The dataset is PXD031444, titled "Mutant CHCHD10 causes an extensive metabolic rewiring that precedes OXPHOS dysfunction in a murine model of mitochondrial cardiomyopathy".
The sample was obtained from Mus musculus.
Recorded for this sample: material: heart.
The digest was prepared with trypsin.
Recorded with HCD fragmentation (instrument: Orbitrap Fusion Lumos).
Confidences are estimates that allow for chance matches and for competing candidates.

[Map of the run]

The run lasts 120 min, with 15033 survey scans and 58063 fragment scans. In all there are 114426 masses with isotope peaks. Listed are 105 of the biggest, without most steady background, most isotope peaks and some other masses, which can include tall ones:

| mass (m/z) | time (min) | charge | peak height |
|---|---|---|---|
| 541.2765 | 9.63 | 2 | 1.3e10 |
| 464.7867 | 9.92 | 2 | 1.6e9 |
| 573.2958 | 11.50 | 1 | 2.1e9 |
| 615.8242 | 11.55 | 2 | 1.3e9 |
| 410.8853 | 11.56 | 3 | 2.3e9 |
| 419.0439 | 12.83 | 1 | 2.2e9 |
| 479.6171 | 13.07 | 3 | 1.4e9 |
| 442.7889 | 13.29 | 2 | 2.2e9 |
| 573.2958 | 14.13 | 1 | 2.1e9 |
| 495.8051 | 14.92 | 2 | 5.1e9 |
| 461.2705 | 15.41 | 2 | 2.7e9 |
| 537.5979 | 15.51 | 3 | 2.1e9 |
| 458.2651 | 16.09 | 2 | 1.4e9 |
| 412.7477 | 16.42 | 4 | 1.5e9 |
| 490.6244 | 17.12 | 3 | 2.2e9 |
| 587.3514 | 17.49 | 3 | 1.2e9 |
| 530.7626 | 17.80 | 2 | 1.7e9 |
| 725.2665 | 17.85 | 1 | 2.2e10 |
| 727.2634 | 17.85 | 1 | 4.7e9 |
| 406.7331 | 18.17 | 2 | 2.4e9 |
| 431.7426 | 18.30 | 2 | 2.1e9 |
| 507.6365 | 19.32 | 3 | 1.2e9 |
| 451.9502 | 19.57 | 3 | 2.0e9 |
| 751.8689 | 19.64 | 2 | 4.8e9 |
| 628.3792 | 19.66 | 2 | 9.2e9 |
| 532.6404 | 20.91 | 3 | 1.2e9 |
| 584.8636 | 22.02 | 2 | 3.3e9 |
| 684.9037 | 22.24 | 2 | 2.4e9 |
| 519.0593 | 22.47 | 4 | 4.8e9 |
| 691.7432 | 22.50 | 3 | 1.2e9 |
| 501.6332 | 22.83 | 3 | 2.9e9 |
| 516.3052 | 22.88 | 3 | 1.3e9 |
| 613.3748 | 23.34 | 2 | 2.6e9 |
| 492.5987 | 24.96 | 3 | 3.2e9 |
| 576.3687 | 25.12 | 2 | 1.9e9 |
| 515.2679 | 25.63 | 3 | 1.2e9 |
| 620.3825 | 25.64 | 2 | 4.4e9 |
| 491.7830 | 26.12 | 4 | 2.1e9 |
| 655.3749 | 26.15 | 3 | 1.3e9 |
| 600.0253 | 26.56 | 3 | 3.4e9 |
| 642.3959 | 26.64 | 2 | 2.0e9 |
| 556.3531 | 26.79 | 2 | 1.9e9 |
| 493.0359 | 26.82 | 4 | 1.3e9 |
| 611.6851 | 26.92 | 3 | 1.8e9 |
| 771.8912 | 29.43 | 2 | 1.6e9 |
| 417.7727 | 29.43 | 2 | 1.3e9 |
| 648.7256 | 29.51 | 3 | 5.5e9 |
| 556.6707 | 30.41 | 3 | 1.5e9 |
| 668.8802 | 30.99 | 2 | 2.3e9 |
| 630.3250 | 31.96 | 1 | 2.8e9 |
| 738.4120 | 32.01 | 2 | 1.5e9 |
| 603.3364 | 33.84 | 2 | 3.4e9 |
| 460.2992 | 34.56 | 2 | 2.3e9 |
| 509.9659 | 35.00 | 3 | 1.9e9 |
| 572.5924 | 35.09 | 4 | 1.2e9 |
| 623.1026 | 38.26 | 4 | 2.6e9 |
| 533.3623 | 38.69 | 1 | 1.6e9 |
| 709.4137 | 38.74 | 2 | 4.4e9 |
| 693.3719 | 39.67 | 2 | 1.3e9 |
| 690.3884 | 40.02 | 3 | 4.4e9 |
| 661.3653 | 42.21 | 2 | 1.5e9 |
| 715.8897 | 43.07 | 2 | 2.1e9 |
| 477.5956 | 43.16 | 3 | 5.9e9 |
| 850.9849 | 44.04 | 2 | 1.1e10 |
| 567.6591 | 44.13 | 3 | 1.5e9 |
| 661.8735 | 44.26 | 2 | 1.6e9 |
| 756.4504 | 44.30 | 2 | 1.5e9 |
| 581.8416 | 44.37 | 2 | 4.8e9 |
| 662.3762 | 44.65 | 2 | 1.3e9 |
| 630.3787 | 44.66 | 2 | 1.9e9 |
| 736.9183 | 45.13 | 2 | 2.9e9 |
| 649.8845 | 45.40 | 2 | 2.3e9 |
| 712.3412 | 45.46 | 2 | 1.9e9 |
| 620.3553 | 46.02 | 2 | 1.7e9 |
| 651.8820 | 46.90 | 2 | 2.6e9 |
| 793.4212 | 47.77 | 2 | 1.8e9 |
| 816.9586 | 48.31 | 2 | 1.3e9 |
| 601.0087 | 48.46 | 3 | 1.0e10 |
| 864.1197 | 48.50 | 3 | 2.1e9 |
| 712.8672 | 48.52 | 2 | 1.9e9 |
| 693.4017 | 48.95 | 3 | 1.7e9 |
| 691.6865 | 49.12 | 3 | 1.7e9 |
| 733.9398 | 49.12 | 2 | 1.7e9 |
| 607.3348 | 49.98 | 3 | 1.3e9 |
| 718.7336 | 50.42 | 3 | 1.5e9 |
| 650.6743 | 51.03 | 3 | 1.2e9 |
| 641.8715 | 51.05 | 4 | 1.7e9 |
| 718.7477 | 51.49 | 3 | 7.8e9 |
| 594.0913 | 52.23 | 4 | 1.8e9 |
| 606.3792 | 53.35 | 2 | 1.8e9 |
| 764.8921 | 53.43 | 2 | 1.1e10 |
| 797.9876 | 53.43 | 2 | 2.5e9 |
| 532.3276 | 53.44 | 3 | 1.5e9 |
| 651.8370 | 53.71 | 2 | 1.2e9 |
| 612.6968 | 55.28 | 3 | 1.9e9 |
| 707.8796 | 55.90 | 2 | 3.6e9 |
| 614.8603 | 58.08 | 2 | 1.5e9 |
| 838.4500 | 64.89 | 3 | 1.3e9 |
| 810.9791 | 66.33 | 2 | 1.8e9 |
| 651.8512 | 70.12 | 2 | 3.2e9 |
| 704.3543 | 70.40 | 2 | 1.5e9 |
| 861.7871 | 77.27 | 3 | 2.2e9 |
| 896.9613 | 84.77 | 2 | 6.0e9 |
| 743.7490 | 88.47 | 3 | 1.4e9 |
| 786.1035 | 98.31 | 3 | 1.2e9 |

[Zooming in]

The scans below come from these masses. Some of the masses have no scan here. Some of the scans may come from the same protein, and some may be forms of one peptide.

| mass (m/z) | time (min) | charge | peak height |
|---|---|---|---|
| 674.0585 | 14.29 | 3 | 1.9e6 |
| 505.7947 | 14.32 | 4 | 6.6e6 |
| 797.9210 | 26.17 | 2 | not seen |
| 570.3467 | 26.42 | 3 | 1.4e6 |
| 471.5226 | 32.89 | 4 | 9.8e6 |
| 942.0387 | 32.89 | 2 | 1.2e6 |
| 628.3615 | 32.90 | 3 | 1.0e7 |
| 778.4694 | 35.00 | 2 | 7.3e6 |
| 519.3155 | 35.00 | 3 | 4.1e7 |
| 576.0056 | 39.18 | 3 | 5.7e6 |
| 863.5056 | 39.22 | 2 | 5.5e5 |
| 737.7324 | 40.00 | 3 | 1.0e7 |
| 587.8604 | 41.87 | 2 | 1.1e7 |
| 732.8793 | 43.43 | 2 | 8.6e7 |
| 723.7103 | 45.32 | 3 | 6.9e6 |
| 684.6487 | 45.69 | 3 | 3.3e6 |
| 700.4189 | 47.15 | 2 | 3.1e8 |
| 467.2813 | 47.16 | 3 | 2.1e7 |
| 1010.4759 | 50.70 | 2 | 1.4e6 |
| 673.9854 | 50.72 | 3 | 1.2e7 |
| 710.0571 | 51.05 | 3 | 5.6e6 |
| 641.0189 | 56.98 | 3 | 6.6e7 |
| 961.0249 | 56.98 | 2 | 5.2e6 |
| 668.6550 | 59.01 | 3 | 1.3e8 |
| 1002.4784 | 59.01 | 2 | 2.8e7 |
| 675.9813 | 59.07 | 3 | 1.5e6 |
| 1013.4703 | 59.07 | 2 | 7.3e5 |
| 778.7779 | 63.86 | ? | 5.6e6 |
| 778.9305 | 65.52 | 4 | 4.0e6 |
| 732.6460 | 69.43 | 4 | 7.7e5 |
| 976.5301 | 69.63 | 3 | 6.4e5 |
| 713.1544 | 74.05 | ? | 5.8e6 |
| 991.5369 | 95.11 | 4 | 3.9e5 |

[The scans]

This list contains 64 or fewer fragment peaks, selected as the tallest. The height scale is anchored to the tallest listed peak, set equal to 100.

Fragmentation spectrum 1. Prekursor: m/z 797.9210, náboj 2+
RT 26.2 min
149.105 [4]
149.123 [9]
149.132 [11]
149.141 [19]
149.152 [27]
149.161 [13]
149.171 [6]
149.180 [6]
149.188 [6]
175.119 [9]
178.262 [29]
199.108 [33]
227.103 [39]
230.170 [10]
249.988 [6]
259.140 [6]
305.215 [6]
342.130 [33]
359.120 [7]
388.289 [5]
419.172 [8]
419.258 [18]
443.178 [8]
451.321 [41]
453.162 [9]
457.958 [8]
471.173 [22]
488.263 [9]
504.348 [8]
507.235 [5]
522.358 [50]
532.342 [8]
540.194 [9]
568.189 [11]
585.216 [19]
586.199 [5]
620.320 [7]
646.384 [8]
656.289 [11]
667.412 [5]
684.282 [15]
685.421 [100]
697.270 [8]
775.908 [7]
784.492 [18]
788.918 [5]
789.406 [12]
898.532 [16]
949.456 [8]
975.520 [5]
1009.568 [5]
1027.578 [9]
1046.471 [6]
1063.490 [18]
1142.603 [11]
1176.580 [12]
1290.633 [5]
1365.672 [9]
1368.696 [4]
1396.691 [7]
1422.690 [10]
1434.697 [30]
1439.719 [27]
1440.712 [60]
Marked peaks: 175.119 is y1 +R, 507.235 is y4 +AC[Carbamidomethyl]T, 620.320 is y5 +L, 949.456 is y9, 1063.490 is y10 +N, 1176.580 is y11 +I, 419.258 is b1 +[TMTpro]-N, 532.342 is b2 +I, 646.384 is b3 +N, 975.520 is b7, 259.140 is y2-NH3, 419.172 is y3-NH3, 1046.471 is y10-NH3, 504.348 is a2, 788.918 is parent-H2O++, 789.406 is parent-NH3++, 305.215 is tag ion
Plausible peptides:
- [TMTpro]-NINGGNTLAC[Carbamidomethyl]TR: secure
Protein: Succinate dehydrogenase [ubiquinone] iron-sulfur subunit, mitochondrial (Sdhb, Q9CQA3)

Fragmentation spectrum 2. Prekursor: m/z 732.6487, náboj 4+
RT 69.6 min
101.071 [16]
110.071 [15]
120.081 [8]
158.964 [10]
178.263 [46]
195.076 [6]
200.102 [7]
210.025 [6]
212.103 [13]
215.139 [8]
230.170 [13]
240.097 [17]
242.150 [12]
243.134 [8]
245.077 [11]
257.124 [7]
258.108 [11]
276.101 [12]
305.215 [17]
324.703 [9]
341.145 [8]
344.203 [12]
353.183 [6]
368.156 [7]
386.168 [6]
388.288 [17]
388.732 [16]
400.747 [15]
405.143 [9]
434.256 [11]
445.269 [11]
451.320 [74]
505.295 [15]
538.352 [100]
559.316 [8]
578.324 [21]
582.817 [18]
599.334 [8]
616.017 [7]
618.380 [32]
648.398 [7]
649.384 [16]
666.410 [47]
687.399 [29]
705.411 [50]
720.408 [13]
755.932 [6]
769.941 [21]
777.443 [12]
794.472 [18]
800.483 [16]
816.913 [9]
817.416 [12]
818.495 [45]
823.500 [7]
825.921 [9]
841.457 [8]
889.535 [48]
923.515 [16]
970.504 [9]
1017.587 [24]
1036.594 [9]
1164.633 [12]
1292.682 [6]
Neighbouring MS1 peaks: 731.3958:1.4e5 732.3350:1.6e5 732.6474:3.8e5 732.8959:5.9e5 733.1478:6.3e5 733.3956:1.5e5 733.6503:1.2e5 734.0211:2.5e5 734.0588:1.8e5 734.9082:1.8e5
Marked peaks: 451.320 is y1 +K[TMTpro], 538.352 is y2 +S, 666.410 is y3 +Q, 794.472 is y4 +Q, 923.515 is y5 +E, 1036.594 is y6 +L, 434.256 is b1 +[TMTpro]-E, 505.295 is b2 +A, 618.380 is b3 +L, 705.411 is b4 +S, 818.495 is b5 +L, 889.535 is b6 +A, 1017.587 is b7 +Q, 1164.633 is b8 +M[Oxidation], 1292.682 is b9 +Q, 648.398 is y3-H2O, 649.384 is y3-NH3, 324.703 is y3-H2O++, 777.443 is y4-NH3, 388.732 is y4-H2O++, 687.399 is b4-H2O, 800.483 is b5-H2O, 200.102 is internal AQ, 215.139 is internal TL, 240.097 is internal QE-H2O, 242.150 is internal LQ, 243.134 is internal LE, 257.124 is internal QQ, 258.108 is internal QE, 276.101 is internal QM[Oxidation], 368.156 is internal QEQ-H2O, 386.168 is internal QEQ, 405.143 is internal M[Oxidation]QE, 101.071 is Q immonium, 305.215 is tag ion
Plausible peptides:
- [TMTpro]-EALSLAQM[Oxidation]QEQTLQLEQQSK[TMTpro]: secure
Protein: ATPase family AAA domain-containing protein 3A (Atad3a, Q925I1)

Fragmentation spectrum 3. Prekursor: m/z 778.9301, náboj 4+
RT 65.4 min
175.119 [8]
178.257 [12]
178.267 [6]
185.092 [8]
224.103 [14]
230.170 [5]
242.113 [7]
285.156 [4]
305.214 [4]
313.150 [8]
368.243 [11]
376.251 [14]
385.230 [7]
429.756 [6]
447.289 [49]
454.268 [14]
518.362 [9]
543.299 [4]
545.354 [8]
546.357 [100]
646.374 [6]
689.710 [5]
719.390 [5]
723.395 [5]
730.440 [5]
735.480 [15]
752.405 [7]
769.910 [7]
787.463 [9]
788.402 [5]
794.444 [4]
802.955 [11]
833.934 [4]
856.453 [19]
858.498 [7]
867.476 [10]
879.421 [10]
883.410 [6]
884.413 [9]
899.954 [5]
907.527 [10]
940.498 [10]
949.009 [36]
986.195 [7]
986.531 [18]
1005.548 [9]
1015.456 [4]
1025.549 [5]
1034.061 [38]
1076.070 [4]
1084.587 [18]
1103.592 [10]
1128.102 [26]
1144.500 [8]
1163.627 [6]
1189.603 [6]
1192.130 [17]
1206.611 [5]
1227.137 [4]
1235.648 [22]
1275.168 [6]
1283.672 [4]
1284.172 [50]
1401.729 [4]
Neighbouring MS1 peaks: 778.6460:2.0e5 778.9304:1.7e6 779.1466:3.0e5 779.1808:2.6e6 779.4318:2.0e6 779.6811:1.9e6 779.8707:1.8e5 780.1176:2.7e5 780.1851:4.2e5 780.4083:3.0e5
Marked peaks: 175.119 is y1 +R, 735.480 is y3 +K[TMTpro]Q, 368.243 is y3++, 907.527 is y5 +GD, 454.268 is y5++, 646.374 is y8++ +LRD, 802.955 is y11++ +ALE, 867.476 is y12++ +E, 949.009 is y13++ +Y, 1005.548 is y14++ +I, 1034.061 is y15++ +G, 689.710 is y15+++, 1084.587 is y16++ +T, 723.395 is y16+++, 1128.102 is y17++ +S, 752.405 is y17+++, 1163.627 is y18++ +A, 1192.130 is y19++ +G, 1235.648 is y20++ +S, 1284.172 is y21++ +P, 856.453 is y21+++, 376.251 is b1 +[TMTpro]-A, 447.289 is b2 +A, 546.357 is b3 +V, 730.440 is b5 +PS, 787.463 is b6 +G, 858.498 is b7 +A, 1103.592 is b10 +STG, 1189.603 is b21++, 794.444 is y11-NH3++, 940.498 is y13-NH3++, 1025.549 is y15-NH3++, 1076.070 is y16-NH3++, 1227.137 is y20-NH3++, 1275.168 is y21-H2O++, 518.362 is a3, 185.092 is internal PS, 224.103 is internal PSG-H2O, 242.113 is internal PSG, 313.150 is internal PSGA, 305.214 is tag ion
Plausible peptides:
- [TMTpro]-AAVPSGASTGIYEALELRDGDK[TMTpro]QR: secure
Protein: Gamma-enolase (Eno2, P17183)

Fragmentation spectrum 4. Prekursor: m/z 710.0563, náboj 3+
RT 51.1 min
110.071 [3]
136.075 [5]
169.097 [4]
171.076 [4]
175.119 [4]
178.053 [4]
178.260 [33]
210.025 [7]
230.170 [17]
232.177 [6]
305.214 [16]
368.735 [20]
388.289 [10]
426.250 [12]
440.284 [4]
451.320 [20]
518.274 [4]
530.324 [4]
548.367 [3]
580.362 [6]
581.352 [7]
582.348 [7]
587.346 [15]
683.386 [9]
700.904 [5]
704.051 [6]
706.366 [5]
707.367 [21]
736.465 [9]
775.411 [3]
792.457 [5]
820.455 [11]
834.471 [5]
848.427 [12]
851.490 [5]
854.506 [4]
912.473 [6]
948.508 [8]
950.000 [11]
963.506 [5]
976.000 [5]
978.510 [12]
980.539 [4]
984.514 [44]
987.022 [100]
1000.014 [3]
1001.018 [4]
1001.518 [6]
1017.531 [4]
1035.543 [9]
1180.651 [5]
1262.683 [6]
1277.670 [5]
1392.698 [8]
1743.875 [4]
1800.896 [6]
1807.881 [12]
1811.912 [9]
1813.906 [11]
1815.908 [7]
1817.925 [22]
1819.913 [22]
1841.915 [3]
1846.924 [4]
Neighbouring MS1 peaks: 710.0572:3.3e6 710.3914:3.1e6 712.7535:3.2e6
Marked peaks: 451.320 is y1 +K[TMTpro], 580.362 is y2 +E, 736.465 is y3 +R, 368.735 is y3++, 851.490 is y4 +D, 426.250 is y4++, 980.539 is y5 +E, 1180.651 is y7 +SI, 707.367 is b3 +[TMTpro]-Q[Ammonia-loss]QY, 820.455 is b4 +L, 948.508 is b5 +Q, 1035.543 is b6 +S, 1277.670 is b8 +IE, 1392.698 is b9 +D, 834.471 is y4-NH3, 963.506 is y5-NH3, 1017.531 is b6-H2O, 792.457 is a4, 704.051 is parent-H2O+++, 136.075 is Y immonium, 305.214 is tag ion
Plausible peptides:
- [TMTpro]-Q[Ammonia-loss]QYLQSIEDREK[TMTpro]: outside chance
- [TMTpro]-QQ[Ammonia-loss]YLQSIEDREK[TMTpro]: outside chance
Protein: Succinate dehydrogenase [ubiquinone] iron-sulfur subunit, mitochondrial (Sdhb, Q9CQA3), if the peptide is right

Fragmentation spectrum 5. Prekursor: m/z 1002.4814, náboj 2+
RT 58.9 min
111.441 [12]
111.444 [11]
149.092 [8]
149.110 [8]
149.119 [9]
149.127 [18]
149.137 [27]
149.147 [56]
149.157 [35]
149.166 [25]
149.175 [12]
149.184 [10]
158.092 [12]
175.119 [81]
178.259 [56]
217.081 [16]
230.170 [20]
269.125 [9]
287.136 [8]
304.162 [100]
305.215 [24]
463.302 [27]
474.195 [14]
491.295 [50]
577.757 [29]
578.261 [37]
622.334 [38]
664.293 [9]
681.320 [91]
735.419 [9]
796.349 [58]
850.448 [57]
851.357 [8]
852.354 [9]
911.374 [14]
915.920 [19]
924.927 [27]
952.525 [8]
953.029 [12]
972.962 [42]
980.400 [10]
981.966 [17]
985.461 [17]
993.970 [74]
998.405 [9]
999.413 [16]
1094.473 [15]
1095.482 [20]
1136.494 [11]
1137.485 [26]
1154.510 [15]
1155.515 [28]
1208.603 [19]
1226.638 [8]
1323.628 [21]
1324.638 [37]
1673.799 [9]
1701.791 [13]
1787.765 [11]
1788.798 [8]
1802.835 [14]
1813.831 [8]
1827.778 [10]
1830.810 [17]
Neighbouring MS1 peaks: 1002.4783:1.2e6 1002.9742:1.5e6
Marked peaks: 175.119 is y1 +R, 304.162 is y2 +E, 681.320 is y5 +FTE, 796.349 is y6 +D, 911.374 is y7 +D, 1154.510 is y9 +SR, 577.757 is y9++, 491.295 is b1 +[TMTpro]-W, 622.334 is b2 +M, 735.419 is b3 +I, 850.448 is b4 +D, 1208.603 is b7 +SRD, 1323.628 is b8 +D, 158.092 is y1-NH3, 287.136 is y2-NH3, 664.293 is y5-NH3, 1136.494 is y9-H2O, 1137.485 is y9-NH3, 463.302 is a1, 993.970 is parent-NH3++, 474.195 is internal DSRD, 305.215 is tag ion, 578.261 is y9++ isotope
Plausible peptides:
- [TMTpro]-WMIDSRDDFTEER: secure
Protein: Succinate dehydrogenase [ubiquinone] iron-sulfur subunit, mitochondrial (Sdhb, Q9CQA3)

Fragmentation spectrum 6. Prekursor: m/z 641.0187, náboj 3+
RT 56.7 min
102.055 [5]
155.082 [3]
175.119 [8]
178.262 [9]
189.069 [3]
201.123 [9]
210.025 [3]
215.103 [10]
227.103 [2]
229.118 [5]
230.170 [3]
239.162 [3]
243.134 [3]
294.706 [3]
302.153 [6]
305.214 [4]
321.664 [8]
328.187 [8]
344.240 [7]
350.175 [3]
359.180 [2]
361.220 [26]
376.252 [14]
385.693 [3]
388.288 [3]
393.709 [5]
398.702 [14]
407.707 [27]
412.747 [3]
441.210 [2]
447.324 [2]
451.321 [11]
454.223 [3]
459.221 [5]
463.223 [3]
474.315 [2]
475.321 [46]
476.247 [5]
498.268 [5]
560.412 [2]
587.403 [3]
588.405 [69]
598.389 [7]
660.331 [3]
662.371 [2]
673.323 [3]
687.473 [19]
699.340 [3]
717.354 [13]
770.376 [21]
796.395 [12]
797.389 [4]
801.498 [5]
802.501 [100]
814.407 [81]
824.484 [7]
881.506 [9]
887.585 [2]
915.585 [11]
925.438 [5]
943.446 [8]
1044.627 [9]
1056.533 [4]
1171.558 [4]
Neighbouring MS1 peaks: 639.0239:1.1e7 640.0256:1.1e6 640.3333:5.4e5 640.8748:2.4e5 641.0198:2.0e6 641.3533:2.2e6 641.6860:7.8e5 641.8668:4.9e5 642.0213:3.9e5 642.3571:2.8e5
Marked peaks: 175.119 is y1 +R, 376.252 is b1 +[TMTpro]-A, 475.321 is b2 +V, 588.405 is b3 +L, 687.473 is b4 +V, 802.501 is b5 +D, 915.585 is b6 +L, 1044.627 is b7 +E, 302.153 is y5-H2O++, 447.324 is a2, 560.412 is a3, 887.585 is a6, 155.082 is internal PG, 201.123 is internal SI, 215.103 is internal VD, 227.103 is internal EP, 229.118 is internal DL, 243.134 is internal LE, 328.187 is internal LVD, 102.055 is E immonium, 305.214 is tag ion
Plausible peptides:
- [TMTpro]-AVLVDLEPGTMDSIR with an M+1 precursor: secure
Protein: Tubulin beta-1 chain (Tubb1, A2AQ07)

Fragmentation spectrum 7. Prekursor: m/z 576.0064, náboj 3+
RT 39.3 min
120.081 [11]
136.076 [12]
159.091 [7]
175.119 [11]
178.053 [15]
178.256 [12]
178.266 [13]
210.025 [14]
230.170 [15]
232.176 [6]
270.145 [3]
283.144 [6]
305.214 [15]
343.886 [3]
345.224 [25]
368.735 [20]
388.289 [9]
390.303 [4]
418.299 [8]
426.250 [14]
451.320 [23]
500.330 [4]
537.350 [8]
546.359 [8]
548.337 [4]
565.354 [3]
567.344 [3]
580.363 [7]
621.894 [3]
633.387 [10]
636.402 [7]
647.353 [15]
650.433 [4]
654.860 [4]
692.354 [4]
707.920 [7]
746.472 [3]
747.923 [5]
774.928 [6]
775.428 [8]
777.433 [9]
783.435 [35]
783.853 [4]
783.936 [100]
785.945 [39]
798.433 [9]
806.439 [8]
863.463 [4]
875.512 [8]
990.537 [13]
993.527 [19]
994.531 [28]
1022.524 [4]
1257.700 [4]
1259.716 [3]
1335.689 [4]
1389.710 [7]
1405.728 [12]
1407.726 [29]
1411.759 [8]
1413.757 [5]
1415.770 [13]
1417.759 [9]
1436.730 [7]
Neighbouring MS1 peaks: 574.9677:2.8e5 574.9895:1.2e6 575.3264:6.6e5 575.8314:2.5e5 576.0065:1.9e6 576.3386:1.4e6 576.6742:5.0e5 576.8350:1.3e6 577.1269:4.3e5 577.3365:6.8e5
Marked peaks: 451.320 is y1 +K[TMTpro], 580.363 is y2 +E, 368.735 is y3++ +R, 426.250 is y4++ +D, 654.860 is y8++, 418.299 is b1 +[TMTpro]-L, 546.359 is b2 +Q, 633.387 is b3 +S, 746.472 is b4 +I, 875.512 is b5 +E, 990.537 is b6 +D, 390.303 is a1, 305.214 is tag ion
Plausible peptides:
- [TMTpro]-LQSIEDREK[TMTpro]: secure
Protein: Succinate dehydrogenase [ubiquinone] iron-sulfur subunit, mitochondrial (Sdhb, Q9CQA3)

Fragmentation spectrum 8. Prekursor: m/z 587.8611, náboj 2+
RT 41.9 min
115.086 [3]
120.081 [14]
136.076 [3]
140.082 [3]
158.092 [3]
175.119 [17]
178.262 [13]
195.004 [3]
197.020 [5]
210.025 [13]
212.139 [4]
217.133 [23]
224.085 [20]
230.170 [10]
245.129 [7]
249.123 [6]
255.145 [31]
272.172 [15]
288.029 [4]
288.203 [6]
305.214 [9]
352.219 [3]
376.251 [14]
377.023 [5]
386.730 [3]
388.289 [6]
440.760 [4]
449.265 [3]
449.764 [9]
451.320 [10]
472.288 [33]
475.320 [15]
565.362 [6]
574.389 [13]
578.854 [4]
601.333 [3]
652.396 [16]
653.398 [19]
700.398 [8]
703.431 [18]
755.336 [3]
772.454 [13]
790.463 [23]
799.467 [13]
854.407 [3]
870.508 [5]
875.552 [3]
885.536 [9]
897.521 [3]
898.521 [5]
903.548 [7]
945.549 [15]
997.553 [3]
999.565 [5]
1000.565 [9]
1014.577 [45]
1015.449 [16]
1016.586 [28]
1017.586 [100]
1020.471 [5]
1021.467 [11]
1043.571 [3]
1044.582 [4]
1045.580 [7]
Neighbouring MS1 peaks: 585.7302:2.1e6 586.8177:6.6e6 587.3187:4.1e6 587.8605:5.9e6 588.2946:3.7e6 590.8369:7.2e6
Marked peaks: 175.119 is y1 +R, 272.172 is y2 +P, 472.288 is y4 +SL, 601.333 is y5 +E, 700.398 is y6 +V, 799.467 is y7 +V, 376.251 is b1 +[TMTpro]-A, 475.320 is b2 +V, 574.389 is b3 +V, 703.431 is b4 +E, 790.463 is b5 +S, 903.548 is b6 +L, 158.092 is y1-NH3, 255.145 is y2-NH3, 772.454 is b5-H2O, 885.536 is b6-H2O, 875.552 is a6, 578.854 is parent-H2O++, 305.214 is tag ion
Plausible peptides:
- [TMTpro]-AVVESLPR: secure
Protein: E3 ubiquitin-protein ligase RNF181 (Rnf181, Q9CY62)

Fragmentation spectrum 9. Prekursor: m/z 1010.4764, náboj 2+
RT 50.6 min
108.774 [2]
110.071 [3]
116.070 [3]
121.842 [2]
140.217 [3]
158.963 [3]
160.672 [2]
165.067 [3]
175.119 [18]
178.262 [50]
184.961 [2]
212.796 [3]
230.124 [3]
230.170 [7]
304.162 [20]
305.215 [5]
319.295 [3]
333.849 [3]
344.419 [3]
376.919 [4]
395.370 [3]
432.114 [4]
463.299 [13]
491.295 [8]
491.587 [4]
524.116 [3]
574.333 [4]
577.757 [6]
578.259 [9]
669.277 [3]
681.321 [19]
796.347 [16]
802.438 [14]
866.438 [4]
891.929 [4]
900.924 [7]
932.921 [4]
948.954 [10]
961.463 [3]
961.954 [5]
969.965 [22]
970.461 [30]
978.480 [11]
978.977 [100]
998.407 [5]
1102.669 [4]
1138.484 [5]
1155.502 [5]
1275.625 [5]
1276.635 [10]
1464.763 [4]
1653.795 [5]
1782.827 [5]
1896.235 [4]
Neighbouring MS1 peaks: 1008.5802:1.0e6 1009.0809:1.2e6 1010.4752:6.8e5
Compared with scan 5, the neutral mass is about 15.99 Da heavier. Shared peaks include that scan's b1, y1, y2, y5, y6 and y9++. Shifted by that mass: that scan's b4 to 866.438.
Marked peaks: 175.119 is y1 +R, 304.162 is y2 +E, 681.321 is y5 +FTE, 796.347 is y6 +D, 577.757 is y9++ +SRD, 491.295 is b1 +[TMTpro]-W, 866.438 is b4 +M[Oxidation]ID, 574.333 is b2-CH4SO, 802.438 is b4-CH4SO, 1275.625 is b8-CH4SO, 463.299 is a1, 978.480 is parent-CH4SO++, 305.215 is tag ion, 578.259 is y9++ isotope
Plausible peptides:
- [TMTpro]-WM[Oxidation]IDSRDDFTEER: secure
Protein: Succinate dehydrogenase [ubiquinone] iron-sulfur subunit, mitochondrial (Sdhb, Q9CQA3)

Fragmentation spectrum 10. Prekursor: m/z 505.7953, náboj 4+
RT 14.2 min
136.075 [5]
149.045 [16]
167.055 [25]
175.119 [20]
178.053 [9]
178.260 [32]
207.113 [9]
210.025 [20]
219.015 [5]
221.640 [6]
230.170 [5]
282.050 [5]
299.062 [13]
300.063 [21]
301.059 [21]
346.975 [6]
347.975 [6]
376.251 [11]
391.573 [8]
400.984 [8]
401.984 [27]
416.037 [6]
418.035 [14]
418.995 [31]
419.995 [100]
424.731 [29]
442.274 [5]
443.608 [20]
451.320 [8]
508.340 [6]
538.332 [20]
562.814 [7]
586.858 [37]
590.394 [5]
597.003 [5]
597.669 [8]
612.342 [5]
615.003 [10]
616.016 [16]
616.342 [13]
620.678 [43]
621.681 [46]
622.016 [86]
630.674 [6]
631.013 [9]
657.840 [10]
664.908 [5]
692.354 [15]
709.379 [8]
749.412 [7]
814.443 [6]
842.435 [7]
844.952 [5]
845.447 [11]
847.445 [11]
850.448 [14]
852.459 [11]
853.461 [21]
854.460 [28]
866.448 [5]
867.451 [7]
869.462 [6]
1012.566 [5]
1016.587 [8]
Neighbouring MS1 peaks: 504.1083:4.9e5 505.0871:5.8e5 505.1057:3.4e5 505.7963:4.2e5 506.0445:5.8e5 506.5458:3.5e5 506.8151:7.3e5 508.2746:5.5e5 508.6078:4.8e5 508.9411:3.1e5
Marked peaks: 175.119 is y1 +R, 538.332 is y8++, 586.858 is y9++ +P, 391.573 is y9+++, 664.908 is y10++ +R, 443.608 is y10+++, 376.251 is b1 +[TMTpro]-A, 692.354 is b4 +SND, 424.731 is b5++ +R, 657.840 is b11++, 616.016 is b13+++ +VK[TMTpro], 590.394 is y2-NH3, 814.443 is y13-NH3++
Plausible peptides:
- [TMTpro]-ASNDRPPGTGGVK[TMTpro]R: probable
Protein: Adenylosuccinate synthetase isozyme 1 (Adss1, P28650)

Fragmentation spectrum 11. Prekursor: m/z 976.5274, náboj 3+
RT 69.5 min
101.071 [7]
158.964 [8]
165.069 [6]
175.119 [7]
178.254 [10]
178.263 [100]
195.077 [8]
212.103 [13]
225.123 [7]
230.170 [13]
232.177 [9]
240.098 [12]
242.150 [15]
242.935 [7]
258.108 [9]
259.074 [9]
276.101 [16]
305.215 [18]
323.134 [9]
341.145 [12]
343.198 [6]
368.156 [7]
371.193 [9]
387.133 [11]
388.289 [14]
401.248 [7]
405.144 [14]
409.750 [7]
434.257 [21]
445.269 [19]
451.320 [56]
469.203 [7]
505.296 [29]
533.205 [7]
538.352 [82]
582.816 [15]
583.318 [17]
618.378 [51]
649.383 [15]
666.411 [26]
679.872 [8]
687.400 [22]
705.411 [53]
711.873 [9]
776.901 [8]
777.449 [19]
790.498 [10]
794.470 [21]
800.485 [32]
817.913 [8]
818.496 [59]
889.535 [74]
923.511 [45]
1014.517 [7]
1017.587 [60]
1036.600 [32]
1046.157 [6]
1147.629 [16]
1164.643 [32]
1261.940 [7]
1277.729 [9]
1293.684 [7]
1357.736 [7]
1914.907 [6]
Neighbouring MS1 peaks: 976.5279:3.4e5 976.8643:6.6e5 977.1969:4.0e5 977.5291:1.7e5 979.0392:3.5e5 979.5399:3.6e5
The same neutral mass as scan 2, at another charge and at about the same time. Recurring here: that scan's b6, b7, y1, y2, y3, y4, y5 and y6.
Marked peaks: 451.320 is y1 +K[TMTpro], 538.352 is y2 +S, 666.411 is y3 +Q, 794.470 is y4 +Q, 923.511 is y5 +E, 1036.600 is y6 +L, 1277.729 is y8 +LQ, 434.257 is b1 +[TMTpro]-E, 505.296 is b2 +A, 618.378 is b3 +L, 705.411 is b4 +S, 818.496 is b5 +L, 889.535 is b6 +A, 1017.587 is b7 +Q, 649.383 is y3-NH3, 777.449 is y4-NH3, 1147.629 is y7-NH3, 687.400 is b4-H2O, 800.485 is b5-H2O, 1357.736 is b10-CH4SO, 790.498 is a5, 240.098 is internal QE-H2O, 242.150 is internal LQ, 258.108 is internal QE, 276.101 is internal QM[Oxidation], 343.198 is internal QTL, 371.193 is internal QLE, 387.133 is internal M[Oxidation]QE-H2O, 405.144 is internal M[Oxidation]QE, 533.205 is internal QM[Oxidation]QE, 101.071 is Q immonium, 305.215 is tag ion
Plausible peptides:
- [TMTpro]-EALSLAQM[Oxidation]QEQTLQLEQQSK[TMTpro]: secure
Protein: ATPase family AAA domain-containing protein 3A (Atad3a, Q925I1)

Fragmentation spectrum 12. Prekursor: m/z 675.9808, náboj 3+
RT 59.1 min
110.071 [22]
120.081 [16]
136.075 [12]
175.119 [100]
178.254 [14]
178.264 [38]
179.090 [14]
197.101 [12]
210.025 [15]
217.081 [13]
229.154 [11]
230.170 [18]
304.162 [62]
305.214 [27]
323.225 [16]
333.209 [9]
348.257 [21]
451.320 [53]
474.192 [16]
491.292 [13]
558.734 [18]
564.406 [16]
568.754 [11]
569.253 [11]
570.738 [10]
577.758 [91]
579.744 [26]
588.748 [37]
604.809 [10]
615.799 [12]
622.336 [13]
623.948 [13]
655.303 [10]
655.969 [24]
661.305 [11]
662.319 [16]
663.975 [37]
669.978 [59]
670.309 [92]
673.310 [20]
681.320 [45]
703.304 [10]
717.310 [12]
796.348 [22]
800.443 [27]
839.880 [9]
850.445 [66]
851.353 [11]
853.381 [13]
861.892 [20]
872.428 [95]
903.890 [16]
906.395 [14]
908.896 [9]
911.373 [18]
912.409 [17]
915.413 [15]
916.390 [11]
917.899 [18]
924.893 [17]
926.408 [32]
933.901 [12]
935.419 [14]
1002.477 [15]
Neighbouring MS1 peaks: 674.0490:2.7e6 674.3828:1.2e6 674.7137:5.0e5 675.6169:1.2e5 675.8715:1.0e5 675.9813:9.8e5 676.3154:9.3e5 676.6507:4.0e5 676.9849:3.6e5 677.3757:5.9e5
Against scan 5, the neutral mass is about 21.97 Da heavier. Recurring here: that scan's b1, b2, y1, y2, y5, y6, y7 and y9++. Shifted by that mass: that scan's b4 to 872.428.
Marked peaks: 175.119 is y1 +R, 304.162 is y2 +E, 681.320 is y5 +FTE, 796.348 is y6 +D, 911.373 is y7 +D, 577.758 is y9++ +SR, 491.292 is b1 +[TMTpro]-W, 622.336 is b2 +M, 872.428 is b4 +ID[Cation:Na], 615.799 is b7++ +SRD, 673.310 is b8++ +D, 861.892 is b11++ +FTE, 926.408 is b12++ +E, 568.754 is y9-H2O++, 853.381 is b11-NH3++, 917.899 is b12-NH3++, 669.978 is parent-H2O+++, 670.309 is parent-NH3+++, 474.192 is internal SRDD, 120.081 is F immonium, 305.214 is tag ion, 569.253 is y9-H2O++ isotope
Plausible peptides:
- [TMTpro]-WMIDSRDDFTEER and a sodium ion in place of a proton (+21.982 Da), position not fixed by the fragments: probable
Protein: Succinate dehydrogenase [ubiquinone] iron-sulfur subunit, mitochondrial (Sdhb, Q9CQA3)

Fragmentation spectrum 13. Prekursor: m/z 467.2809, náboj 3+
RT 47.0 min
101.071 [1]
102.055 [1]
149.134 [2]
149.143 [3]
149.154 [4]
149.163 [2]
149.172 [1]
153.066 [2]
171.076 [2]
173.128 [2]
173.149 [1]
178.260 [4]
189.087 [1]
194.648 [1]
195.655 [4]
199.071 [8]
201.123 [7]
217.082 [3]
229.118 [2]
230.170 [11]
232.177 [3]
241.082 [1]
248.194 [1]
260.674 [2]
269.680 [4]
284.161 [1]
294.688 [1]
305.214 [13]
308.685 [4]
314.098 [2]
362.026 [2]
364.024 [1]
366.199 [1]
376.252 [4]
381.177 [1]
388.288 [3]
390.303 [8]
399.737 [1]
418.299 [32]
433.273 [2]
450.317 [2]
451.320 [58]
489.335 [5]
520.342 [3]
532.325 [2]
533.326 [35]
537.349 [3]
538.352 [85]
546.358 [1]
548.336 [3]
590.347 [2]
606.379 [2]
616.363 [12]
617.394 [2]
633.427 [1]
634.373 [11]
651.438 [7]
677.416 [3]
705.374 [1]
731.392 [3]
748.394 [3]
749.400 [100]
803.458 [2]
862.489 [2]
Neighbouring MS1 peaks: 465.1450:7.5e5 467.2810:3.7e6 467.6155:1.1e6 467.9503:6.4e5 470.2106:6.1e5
Marked peaks: 451.320 is y1 +K[TMTpro], 538.352 is y2 +S, 269.680 is y2++, 651.438 is y3 +L, 418.299 is b1 +[TMTpro]-I, 533.326 is b2 +D, 634.373 is b3 +T, 749.400 is b4 +D, 862.489 is b5 +L, 520.342 is y2-H2O, 260.674 is y2-H2O++, 633.427 is y3-H2O, 616.363 is b3-H2O, 731.392 is b4-H2O, 390.303 is a1, 606.379 is a3, 173.128 is internal LS-CO, 189.087 is internal DT-CO, 199.071 is internal DT-H2O, 201.123 is internal LS, 217.082 is internal DT, 229.118 is internal DL, 305.214 is tag ion
Plausible peptides:
- [TMTpro]-IDTDLSK[TMTpro]: probable
Protein: Succinate dehydrogenase [ubiquinone] iron-sulfur subunit, mitochondrial (Sdhb, Q9CQA3)

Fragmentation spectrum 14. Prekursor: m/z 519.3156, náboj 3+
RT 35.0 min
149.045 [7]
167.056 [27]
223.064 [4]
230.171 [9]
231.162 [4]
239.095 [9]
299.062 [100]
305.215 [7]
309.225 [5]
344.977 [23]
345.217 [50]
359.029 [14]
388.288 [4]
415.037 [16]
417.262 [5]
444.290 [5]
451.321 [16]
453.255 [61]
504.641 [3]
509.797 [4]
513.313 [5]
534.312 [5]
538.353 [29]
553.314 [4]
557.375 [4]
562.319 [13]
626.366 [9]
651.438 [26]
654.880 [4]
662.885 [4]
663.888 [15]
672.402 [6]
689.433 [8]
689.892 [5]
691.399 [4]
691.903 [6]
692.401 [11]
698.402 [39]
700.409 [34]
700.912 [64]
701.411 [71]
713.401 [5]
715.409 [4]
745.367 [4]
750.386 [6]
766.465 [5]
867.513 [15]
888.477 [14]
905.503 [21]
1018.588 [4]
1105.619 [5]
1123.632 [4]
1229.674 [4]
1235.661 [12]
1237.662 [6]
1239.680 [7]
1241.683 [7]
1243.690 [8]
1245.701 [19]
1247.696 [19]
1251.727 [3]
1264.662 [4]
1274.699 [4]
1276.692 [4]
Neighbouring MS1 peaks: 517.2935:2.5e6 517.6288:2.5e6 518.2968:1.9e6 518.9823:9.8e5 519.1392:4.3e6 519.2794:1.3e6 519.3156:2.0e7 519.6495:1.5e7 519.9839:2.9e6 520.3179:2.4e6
Relative to scan 13, the neutral mass is about 156.10 Da heavier. Shared peaks include scan 13's y1, y2 and y3. Shifted by that mass: scan 13's b2 to 689.433 (b3 here), b4 to 905.503 (b5 here), b5 to 1018.588 (b6 here).
Marked peaks: 451.321 is y1 +K[TMTpro], 538.353 is y2 +S, 651.438 is y3 +L, 766.465 is y4 +D, 867.513 is y5 +T, 231.162 is b1++ +[TMTpro]-R, 689.433 is b3 +ID, 345.217 is b3++, 905.503 is b5 +TD, 453.255 is b5++, 1018.588 is b6 +L, 509.797 is b6++, 1105.619 is b7 +S, 553.314 is b7++, 557.375 is b2-NH3, 672.402 is b3-NH3, 888.477 is b5-NH3, 513.313 is parent-H2O+++, 305.215 is tag ion
Plausible peptides:
- [TMTpro]-RIDTDLSK[TMTpro]: secure
Protein: Succinate dehydrogenase [ubiquinone] iron-sulfur subunit, mitochondrial (Sdhb, Q9CQA3)

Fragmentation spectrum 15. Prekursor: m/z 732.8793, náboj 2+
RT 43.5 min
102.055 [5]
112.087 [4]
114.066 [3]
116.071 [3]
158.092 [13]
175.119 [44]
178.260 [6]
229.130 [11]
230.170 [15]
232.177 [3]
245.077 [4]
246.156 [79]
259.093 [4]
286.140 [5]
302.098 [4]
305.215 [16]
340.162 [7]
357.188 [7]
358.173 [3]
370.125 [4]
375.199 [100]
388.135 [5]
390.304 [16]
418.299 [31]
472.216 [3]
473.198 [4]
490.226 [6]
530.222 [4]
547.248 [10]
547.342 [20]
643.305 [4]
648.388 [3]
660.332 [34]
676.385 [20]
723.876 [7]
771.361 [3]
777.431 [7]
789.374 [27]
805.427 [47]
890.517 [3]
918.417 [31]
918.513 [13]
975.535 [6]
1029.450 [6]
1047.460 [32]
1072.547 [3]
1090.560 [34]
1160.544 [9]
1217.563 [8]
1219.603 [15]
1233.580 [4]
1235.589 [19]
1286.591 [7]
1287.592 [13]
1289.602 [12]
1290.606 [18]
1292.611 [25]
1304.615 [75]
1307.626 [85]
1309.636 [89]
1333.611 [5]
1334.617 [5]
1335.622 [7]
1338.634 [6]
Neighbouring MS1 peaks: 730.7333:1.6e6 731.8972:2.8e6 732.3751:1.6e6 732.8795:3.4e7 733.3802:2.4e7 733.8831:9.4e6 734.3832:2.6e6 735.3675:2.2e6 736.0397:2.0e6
Marked peaks: 175.119 is y1 +R, 246.156 is y2 +A, 375.199 is y3 +E, 490.226 is y4 +D, 547.248 is y5 +G, 660.332 is y6 +L, 789.374 is y7 +E, 918.417 is y8 +E, 1047.460 is y9 +E, 418.299 is b1 +[TMTpro]-I, 547.342 is b2 +E, 676.385 is b3 +E, 805.427 is b4 +E, 918.513 is b5 +L, 975.535 is b6 +G, 1090.560 is b7 +D, 1219.603 is b8 +E, 158.092 is y1-NH3, 229.130 is y2-NH3, 357.188 is y3-H2O, 358.173 is y3-NH3, 472.216 is y4-H2O, 473.198 is y4-NH3, 530.222 is y5-NH3, 643.305 is y6-NH3, 771.361 is y7-H2O, 1029.450 is y9-H2O, 1072.547 is b7-H2O, 390.304 is a1, 648.388 is a3, 777.431 is a4, 890.517 is a5, 723.876 is parent-H2O++, 245.077 is internal DE, 259.093 is internal EE, 286.140 is internal LGD, 302.098 is internal GDE, 370.125 is internal EEE-H2O, 388.135 is internal EEE, 102.055 is E immonium, 112.087 is R-NH3 immonium, 305.215 is tag ion
Plausible peptides:
- [TMTpro]-IEEELGDEAR: secure
Protein: Gamma-enolase (Eno2, P17183)

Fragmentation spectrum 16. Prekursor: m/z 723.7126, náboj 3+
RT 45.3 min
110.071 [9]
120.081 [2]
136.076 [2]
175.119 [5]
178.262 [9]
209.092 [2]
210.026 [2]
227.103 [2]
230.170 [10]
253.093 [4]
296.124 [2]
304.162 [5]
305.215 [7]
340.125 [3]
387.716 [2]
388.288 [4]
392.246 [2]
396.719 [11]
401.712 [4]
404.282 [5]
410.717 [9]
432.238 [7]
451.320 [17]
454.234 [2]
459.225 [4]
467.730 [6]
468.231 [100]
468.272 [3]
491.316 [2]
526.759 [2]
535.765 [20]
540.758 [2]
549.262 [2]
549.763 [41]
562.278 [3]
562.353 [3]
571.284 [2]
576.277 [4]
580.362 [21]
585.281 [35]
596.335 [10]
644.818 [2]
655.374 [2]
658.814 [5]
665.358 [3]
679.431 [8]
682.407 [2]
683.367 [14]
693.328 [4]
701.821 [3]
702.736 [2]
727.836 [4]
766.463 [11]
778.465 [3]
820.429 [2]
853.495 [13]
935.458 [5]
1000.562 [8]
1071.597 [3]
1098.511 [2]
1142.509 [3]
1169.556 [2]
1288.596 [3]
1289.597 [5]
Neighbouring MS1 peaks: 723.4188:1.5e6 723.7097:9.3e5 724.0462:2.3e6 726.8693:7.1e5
Marked peaks: 451.320 is y1 +K[TMTpro], 580.362 is y2 +E, 679.431 is y3 +V, 766.463 is y4 +S, 853.495 is y5 +S, 1000.562 is y6 +F, 1071.597 is y7 +A, 596.335 is b2 +[TMTpro]-YQ, 683.367 is b3 +S, 820.429 is b4 +H, 410.717 is b4++, 935.458 is b5 +D, 468.231 is b5++, 1098.511 is b6 +Y, 549.763 is b6++, 1169.556 is b7 +A, 585.281 is b7++, 658.814 is b8++ +F, 562.353 is y2-H2O, 665.358 is b3-H2O, 401.712 is b4-H2O++, 459.225 is b5-H2O++, 540.758 is b6-H2O++, 576.277 is b7-H2O++, 693.328 is b9-H2O++, 655.374 is a3, 253.093 is internal HD, 340.125 is internal SHD, 110.071 is H immonium, 120.081 is F immonium, 136.076 is Y immonium, 305.215 is tag ion
Plausible peptides:
- [TMTpro]-YQSHDYAFSSVEK[TMTpro]: secure
Protein: Prenylcysteine oxidase 1 (Pcyox1, Q9CQF9)

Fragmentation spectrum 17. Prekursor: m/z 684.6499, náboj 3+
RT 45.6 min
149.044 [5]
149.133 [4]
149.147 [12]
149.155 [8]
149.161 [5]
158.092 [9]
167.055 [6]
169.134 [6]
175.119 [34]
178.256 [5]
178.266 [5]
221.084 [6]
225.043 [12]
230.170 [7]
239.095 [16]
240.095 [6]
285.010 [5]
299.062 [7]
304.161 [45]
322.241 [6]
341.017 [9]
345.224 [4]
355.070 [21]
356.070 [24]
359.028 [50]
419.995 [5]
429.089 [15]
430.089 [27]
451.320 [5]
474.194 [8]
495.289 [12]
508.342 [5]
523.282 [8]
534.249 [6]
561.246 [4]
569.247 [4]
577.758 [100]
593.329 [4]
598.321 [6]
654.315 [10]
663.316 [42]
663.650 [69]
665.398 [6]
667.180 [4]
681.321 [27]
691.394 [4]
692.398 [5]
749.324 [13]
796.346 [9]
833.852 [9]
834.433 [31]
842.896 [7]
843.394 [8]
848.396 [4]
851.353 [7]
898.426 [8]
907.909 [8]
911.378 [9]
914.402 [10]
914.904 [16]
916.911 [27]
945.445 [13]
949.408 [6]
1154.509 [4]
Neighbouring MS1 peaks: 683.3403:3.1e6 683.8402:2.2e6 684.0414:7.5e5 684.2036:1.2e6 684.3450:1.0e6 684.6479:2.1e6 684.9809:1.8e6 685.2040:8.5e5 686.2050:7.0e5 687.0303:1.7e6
Relative to scan 9, the neutral mass is about 31.99 Da heavier. Shared peaks include that scan's y1, y2, y5, y6 and y9++. Moved by the same mass: scan 9's b1 to 523.282, b4 to 898.426.
Marked peaks: 175.119 is y1 +R, 304.161 is y2 +E, 534.249 is y4 +TE, 681.321 is y5 +F, 796.346 is y6 +D, 911.378 is y7 +D, 1154.509 is y9 +SR, 577.758 is y9++, 523.282 is b1 +[TMTpro]-W[Dioxidation], 898.426 is b4 +M[Oxidation]ID, 158.092 is y1-NH3, 663.316 is y5-H2O, 569.247 is y9-NH3++, 834.433 is b4-CH4SO, 495.289 is a1, 474.194 is internal DSRD
Plausible peptides:
- [TMTpro]-W[Dioxidation]M[Oxidation]IDSRDDFTEER: probable
Protein: Succinate dehydrogenase [ubiquinone] iron-sulfur subunit, mitochondrial (Sdhb, Q9CQA3)

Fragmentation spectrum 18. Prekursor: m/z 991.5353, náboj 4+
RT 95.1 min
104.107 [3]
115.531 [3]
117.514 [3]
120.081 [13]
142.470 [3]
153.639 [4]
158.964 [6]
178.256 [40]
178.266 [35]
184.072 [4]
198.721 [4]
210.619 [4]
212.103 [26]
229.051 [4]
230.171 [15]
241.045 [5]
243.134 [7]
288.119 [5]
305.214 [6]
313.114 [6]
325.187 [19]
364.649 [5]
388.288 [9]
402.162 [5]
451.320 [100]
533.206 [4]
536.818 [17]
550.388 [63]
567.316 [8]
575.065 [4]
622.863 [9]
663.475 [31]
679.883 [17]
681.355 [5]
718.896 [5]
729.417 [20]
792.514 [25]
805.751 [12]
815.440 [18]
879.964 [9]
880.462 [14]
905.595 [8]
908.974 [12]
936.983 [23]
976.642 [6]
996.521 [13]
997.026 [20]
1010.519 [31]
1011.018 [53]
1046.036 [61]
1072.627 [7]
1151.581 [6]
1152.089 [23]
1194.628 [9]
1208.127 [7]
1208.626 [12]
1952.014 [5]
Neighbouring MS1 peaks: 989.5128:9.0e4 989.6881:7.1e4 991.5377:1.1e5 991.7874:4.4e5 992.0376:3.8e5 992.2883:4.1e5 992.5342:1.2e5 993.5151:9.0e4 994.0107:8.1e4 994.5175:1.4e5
Marked peaks: 451.320 is y1 +K[TMTpro], 550.388 is y2 +V, 663.475 is y3 +L, 792.514 is y4 +E, 905.595 is y5 +L, 976.642 is y6 +A, 1072.627 is b4, 536.818 is b4++, 622.863 is b6++ +AT, 679.883 is b7++ +N, 729.417 is b8++ +V, 815.440 is b10++ +GD, 879.964 is b11++ +E, 936.983 is b13++ +GG, 1010.519 is b14++ +F, 1046.036 is b15++ +A, 1151.581 is b17++ +PN, 1208.127 is b18++ +I, 212.103 is internal PN, 243.134 is internal LE, 288.119 is internal DAT, 325.187 is internal PNI, 402.162 is internal DATN, 567.316 is internal PNILE, 681.355 is internal PNILEN, 120.081 is F immonium, 305.214 is tag ion, 880.462 is b11++ isotope, 1011.018 is b14++ isotope, 1208.626 is b18++ isotope
Plausible peptides:
- [TMTpro]-YGK[TMTpro]DATNVGDEGGFAPNILENSEALELVK[TMTpro]: secure
Protein: Gamma-enolase (Eno2, P17183)

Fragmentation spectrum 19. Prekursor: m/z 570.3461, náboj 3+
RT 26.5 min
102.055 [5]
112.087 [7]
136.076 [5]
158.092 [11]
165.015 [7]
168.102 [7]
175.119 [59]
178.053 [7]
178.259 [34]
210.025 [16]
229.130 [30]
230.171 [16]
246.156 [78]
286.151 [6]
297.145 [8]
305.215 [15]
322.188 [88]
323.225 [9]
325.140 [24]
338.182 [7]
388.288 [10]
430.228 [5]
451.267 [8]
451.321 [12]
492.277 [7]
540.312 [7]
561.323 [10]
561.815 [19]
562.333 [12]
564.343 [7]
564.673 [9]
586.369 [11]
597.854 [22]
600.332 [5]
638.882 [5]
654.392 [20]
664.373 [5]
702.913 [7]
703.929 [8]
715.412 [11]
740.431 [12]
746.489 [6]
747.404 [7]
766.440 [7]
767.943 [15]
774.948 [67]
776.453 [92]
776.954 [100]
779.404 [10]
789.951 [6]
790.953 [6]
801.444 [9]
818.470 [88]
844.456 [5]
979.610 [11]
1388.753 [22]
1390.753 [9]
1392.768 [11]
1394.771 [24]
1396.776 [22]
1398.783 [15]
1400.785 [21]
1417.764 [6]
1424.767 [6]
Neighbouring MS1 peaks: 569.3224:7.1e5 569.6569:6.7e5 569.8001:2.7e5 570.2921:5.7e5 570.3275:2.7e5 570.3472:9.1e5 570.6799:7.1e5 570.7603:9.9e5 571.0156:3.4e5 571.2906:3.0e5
Marked peaks: 175.119 is y1 +R, 586.369 is y5, 715.412 is y6 +E, 844.456 is y7 +E, 638.882 is y8++ +K[TMTpro], 562.333 is b4++, 597.854 is b5++ +A, 654.392 is b6++ +L, 703.929 is b7++ +V, 158.092 is y1-NH3, 286.151 is y2-NH3, 564.343 is parent-H2O+++, 564.673 is parent-NH3+++, 102.055 is E immonium, 112.087 is R-NH3 immonium, 305.215 is tag ion
Plausible peptides:
- [TMTpro]-QK[TMTpro]EEALVQR: secure
Protein: Hsp90 co-chaperone Cdc37-like 1 (Cdc37l1, Q9CZP7)

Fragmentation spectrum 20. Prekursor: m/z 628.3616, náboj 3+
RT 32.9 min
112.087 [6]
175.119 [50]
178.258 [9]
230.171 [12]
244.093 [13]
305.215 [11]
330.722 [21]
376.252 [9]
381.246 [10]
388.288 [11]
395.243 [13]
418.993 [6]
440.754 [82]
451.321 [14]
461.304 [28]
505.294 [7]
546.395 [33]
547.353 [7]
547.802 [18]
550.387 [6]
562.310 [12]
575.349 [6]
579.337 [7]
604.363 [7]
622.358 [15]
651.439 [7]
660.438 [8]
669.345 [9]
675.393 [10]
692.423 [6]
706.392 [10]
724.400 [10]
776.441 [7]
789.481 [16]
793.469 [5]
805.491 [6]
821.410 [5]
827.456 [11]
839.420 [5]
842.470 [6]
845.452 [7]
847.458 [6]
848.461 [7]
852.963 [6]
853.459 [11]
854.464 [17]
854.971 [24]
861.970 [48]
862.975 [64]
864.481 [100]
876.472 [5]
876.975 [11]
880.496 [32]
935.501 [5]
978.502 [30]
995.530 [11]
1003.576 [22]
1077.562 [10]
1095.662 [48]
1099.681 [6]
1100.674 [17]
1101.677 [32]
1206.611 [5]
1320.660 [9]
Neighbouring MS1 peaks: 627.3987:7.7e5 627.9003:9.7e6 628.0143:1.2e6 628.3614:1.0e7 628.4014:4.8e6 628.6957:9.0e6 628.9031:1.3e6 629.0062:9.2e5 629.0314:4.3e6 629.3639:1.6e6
Marked peaks: 175.119 is y1 +R, 579.337 is y4 +TFR, 692.423 is y5 +L, 793.469 is y6 +T, 880.496 is y7 +S, 440.754 is y7++, 995.530 is y8 +D, 547.802 is y9++ +V, 669.345 is y11++ +NE, 546.395 is b2 +IK[TMTpro], 660.438 is b3 +N, 330.722 is b3++, 789.481 is b4 +E, 395.243 is b4++, 1003.576 is b6 +VD, 562.310 is y4-NH3, 675.393 is y5-NH3, 776.441 is y6-NH3, 978.502 is y8-NH3, 1077.562 is y9-NH3, 1206.611 is y10-NH3, 1320.660 is y11-NH3, 876.975 is y12-NH3++, 622.358 is parent-H2O+++, 244.093 is internal NE, 547.353 is internal K[TMTpro]N, 112.087 is R-NH3 immonium, 305.215 is tag ion
Plausible peptides:
- IK[TMTpro]NEVDSTLTFRR: secure
Protein: Succinate dehydrogenase [ubiquinone] iron-sulfur subunit, mitochondrial (Sdhb, Q9CQA3)

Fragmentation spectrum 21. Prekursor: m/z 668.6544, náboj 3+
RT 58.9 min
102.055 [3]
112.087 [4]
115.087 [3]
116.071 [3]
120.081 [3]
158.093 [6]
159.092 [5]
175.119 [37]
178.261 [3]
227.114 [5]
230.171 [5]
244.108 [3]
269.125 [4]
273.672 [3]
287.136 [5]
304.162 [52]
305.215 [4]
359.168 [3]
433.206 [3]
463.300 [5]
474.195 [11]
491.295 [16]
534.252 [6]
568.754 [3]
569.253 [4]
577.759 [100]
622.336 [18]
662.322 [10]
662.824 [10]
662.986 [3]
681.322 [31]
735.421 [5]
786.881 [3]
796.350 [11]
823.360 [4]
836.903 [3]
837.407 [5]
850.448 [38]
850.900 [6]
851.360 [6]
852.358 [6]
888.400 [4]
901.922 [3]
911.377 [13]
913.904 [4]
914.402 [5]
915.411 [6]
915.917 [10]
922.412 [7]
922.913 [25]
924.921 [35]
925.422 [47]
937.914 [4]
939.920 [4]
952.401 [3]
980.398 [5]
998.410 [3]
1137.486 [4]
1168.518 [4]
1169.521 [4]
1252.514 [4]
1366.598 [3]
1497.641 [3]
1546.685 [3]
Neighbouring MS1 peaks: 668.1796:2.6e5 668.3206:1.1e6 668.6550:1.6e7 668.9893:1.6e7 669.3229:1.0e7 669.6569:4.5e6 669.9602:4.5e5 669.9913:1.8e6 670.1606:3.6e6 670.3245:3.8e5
Same neutral mass as scan 5, in a different charge state and at about the same time. The peaks in common include that scan's b3, b4, y1, y2, y5, y6, y7 and y9++.
Marked peaks: 175.119 is y1 +R, 304.162 is y2 +E, 433.206 is y3 +E, 534.252 is y4 +T, 681.322 is y5 +F, 796.350 is y6 +D, 911.377 is y7 +D, 577.759 is y9++ +SR, 491.295 is b1 +[TMTpro]-W, 622.336 is b2 +M, 735.421 is b3 +I, 850.448 is b4 +D, 662.322 is b8++, 850.900 is b11++ +FTE, 158.093 is y1-NH3, 287.136 is y2-NH3, 1137.486 is y9-NH3, 568.754 is y9-H2O++, 1252.514 is y10-NH3, 463.300 is a1, 662.986 is parent-NH3+++, 359.168 is internal DSR, 474.195 is internal DSRD, 102.055 is E immonium, 112.087 is R-NH3 immonium, 120.081 is F immonium, 159.092 is W immonium, 305.215 is tag ion, 569.253 is y9-H2O++ isotope, 662.824 is b8++ isotope
Plausible peptides:
- [TMTpro]-WMIDSRDDFTEER: secure
Protein: Succinate dehydrogenase [ubiquinone] iron-sulfur subunit, mitochondrial (Sdhb, Q9CQA3)

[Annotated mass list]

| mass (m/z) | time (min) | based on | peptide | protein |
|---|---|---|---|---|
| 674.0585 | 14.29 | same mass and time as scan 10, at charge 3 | [TMTpro]-ASNDRPPGTGGVK[TMTpro]R | Adss1 |
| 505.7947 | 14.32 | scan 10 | [TMTpro]-ASNDRPPGTGGVK[TMTpro]R | Adss1 |
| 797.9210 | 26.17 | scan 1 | [TMTpro]-NINGGNTLAC[Carbamidomethyl]TR | Sdhb |
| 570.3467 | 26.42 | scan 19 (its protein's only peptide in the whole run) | [TMTpro]-QK[TMTpro]EEALVQR | Cdc37l1 (rests on one peptide) |
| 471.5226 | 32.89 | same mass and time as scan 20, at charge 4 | IK[TMTpro]NEVDSTLTFRR | Sdhb |
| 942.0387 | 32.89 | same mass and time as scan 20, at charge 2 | IK[TMTpro]NEVDSTLTFRR | Sdhb |
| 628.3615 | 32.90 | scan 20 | IK[TMTpro]NEVDSTLTFRR | Sdhb |
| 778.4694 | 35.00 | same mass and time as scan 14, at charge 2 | [TMTpro]-RIDTDLSK[TMTpro] | Sdhb |
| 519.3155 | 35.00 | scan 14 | [TMTpro]-RIDTDLSK[TMTpro] | Sdhb |
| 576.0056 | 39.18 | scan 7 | [TMTpro]-LQSIEDREK[TMTpro] | Sdhb |
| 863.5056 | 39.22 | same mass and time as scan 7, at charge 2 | [TMTpro]-LQSIEDREK[TMTpro] | Sdhb |
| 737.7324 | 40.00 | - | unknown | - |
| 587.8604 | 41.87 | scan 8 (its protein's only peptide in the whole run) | [TMTpro]-AVVESLPR | Rnf181 (rests on one peptide) |
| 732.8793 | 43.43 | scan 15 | [TMTpro]-IEEELGDEAR | Eno2 |
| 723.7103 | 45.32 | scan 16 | [TMTpro]-YQSHDYAFSSVEK[TMTpro] | Pcyox1 |
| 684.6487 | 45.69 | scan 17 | [TMTpro]-W[Dioxidation]M[Oxidation]IDSRDDFTEER | Sdhb |
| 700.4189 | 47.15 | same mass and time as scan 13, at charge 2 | [TMTpro]-IDTDLSK[TMTpro] | Sdhb |
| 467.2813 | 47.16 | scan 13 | [TMTpro]-IDTDLSK[TMTpro] | Sdhb |
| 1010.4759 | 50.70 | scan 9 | [TMTpro]-WM[Oxidation]IDSRDDFTEER | Sdhb |
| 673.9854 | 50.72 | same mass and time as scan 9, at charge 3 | [TMTpro]-WM[Oxidation]IDSRDDFTEER | Sdhb |
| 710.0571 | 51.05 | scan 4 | [TMTpro]-Q[Ammonia-loss]QYLQSIEDREK[TMTpro] (only a guess) | Sdhb, if the peptide is right |
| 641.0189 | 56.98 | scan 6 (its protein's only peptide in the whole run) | [TMTpro]-AVLVDLEPGTMDSIR with an M+1 precursor | Tubb1 (rests on one peptide) |
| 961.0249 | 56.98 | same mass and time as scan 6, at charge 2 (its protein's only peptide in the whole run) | [TMTpro]-AVLVDLEPGTMDSIR with an M+1 precursor | Tubb1 (rests on one peptide) |
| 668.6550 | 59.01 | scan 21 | [TMTpro]-WMIDSRDDFTEER | Sdhb |
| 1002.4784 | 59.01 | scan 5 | [TMTpro]-WMIDSRDDFTEER | Sdhb |
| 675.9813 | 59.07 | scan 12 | [TMTpro]-WMIDSRDDFTEER with a sodium ion in place of a proton (+21.982 Da) (unlocalised) | Sdhb |
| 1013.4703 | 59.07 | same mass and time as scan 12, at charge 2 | [TMTpro]-WMIDSRDDFTEER, carrying a sodium ion in place of a proton (+21.982 Da) at an undetermined site | Sdhb |
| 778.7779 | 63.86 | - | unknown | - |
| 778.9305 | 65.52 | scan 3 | [TMTpro]-AAVPSGASTGIYEALELRDGDK[TMTpro]QR | Eno2 |
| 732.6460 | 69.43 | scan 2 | [TMTpro]-EALSLAQM[Oxidation]QEQTLQLEQQSK[TMTpro] | Atad3a |
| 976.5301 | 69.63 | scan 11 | [TMTpro]-EALSLAQM[Oxidation]QEQTLQLEQQSK[TMTpro] | Atad3a |
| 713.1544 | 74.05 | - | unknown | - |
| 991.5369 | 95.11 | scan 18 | [TMTpro]-YGK[TMTpro]DATNVGDEGGFAPNILENSEALELVK[TMTpro] | Eno2 |

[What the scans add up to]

- Scans 1, 5, 7, 9, 12, 13, 14, 17, 20 and 21: 6 peptides of Succinate dehydrogenase [ubiquinone] iron-sulfur subunit, mitochondrial (Sdhb, Q9CQA3). These scans cover residues 81-93, 106-125, 173-181 and 220-232 of its 282 residues. Scan 4 may belong here too.
- Scans 3, 15 and 18: 3 peptides of Gamma-enolase (Eno2, P17183). These scans cover residues 33-56, 200-228 and 413-422 of its 434 residues.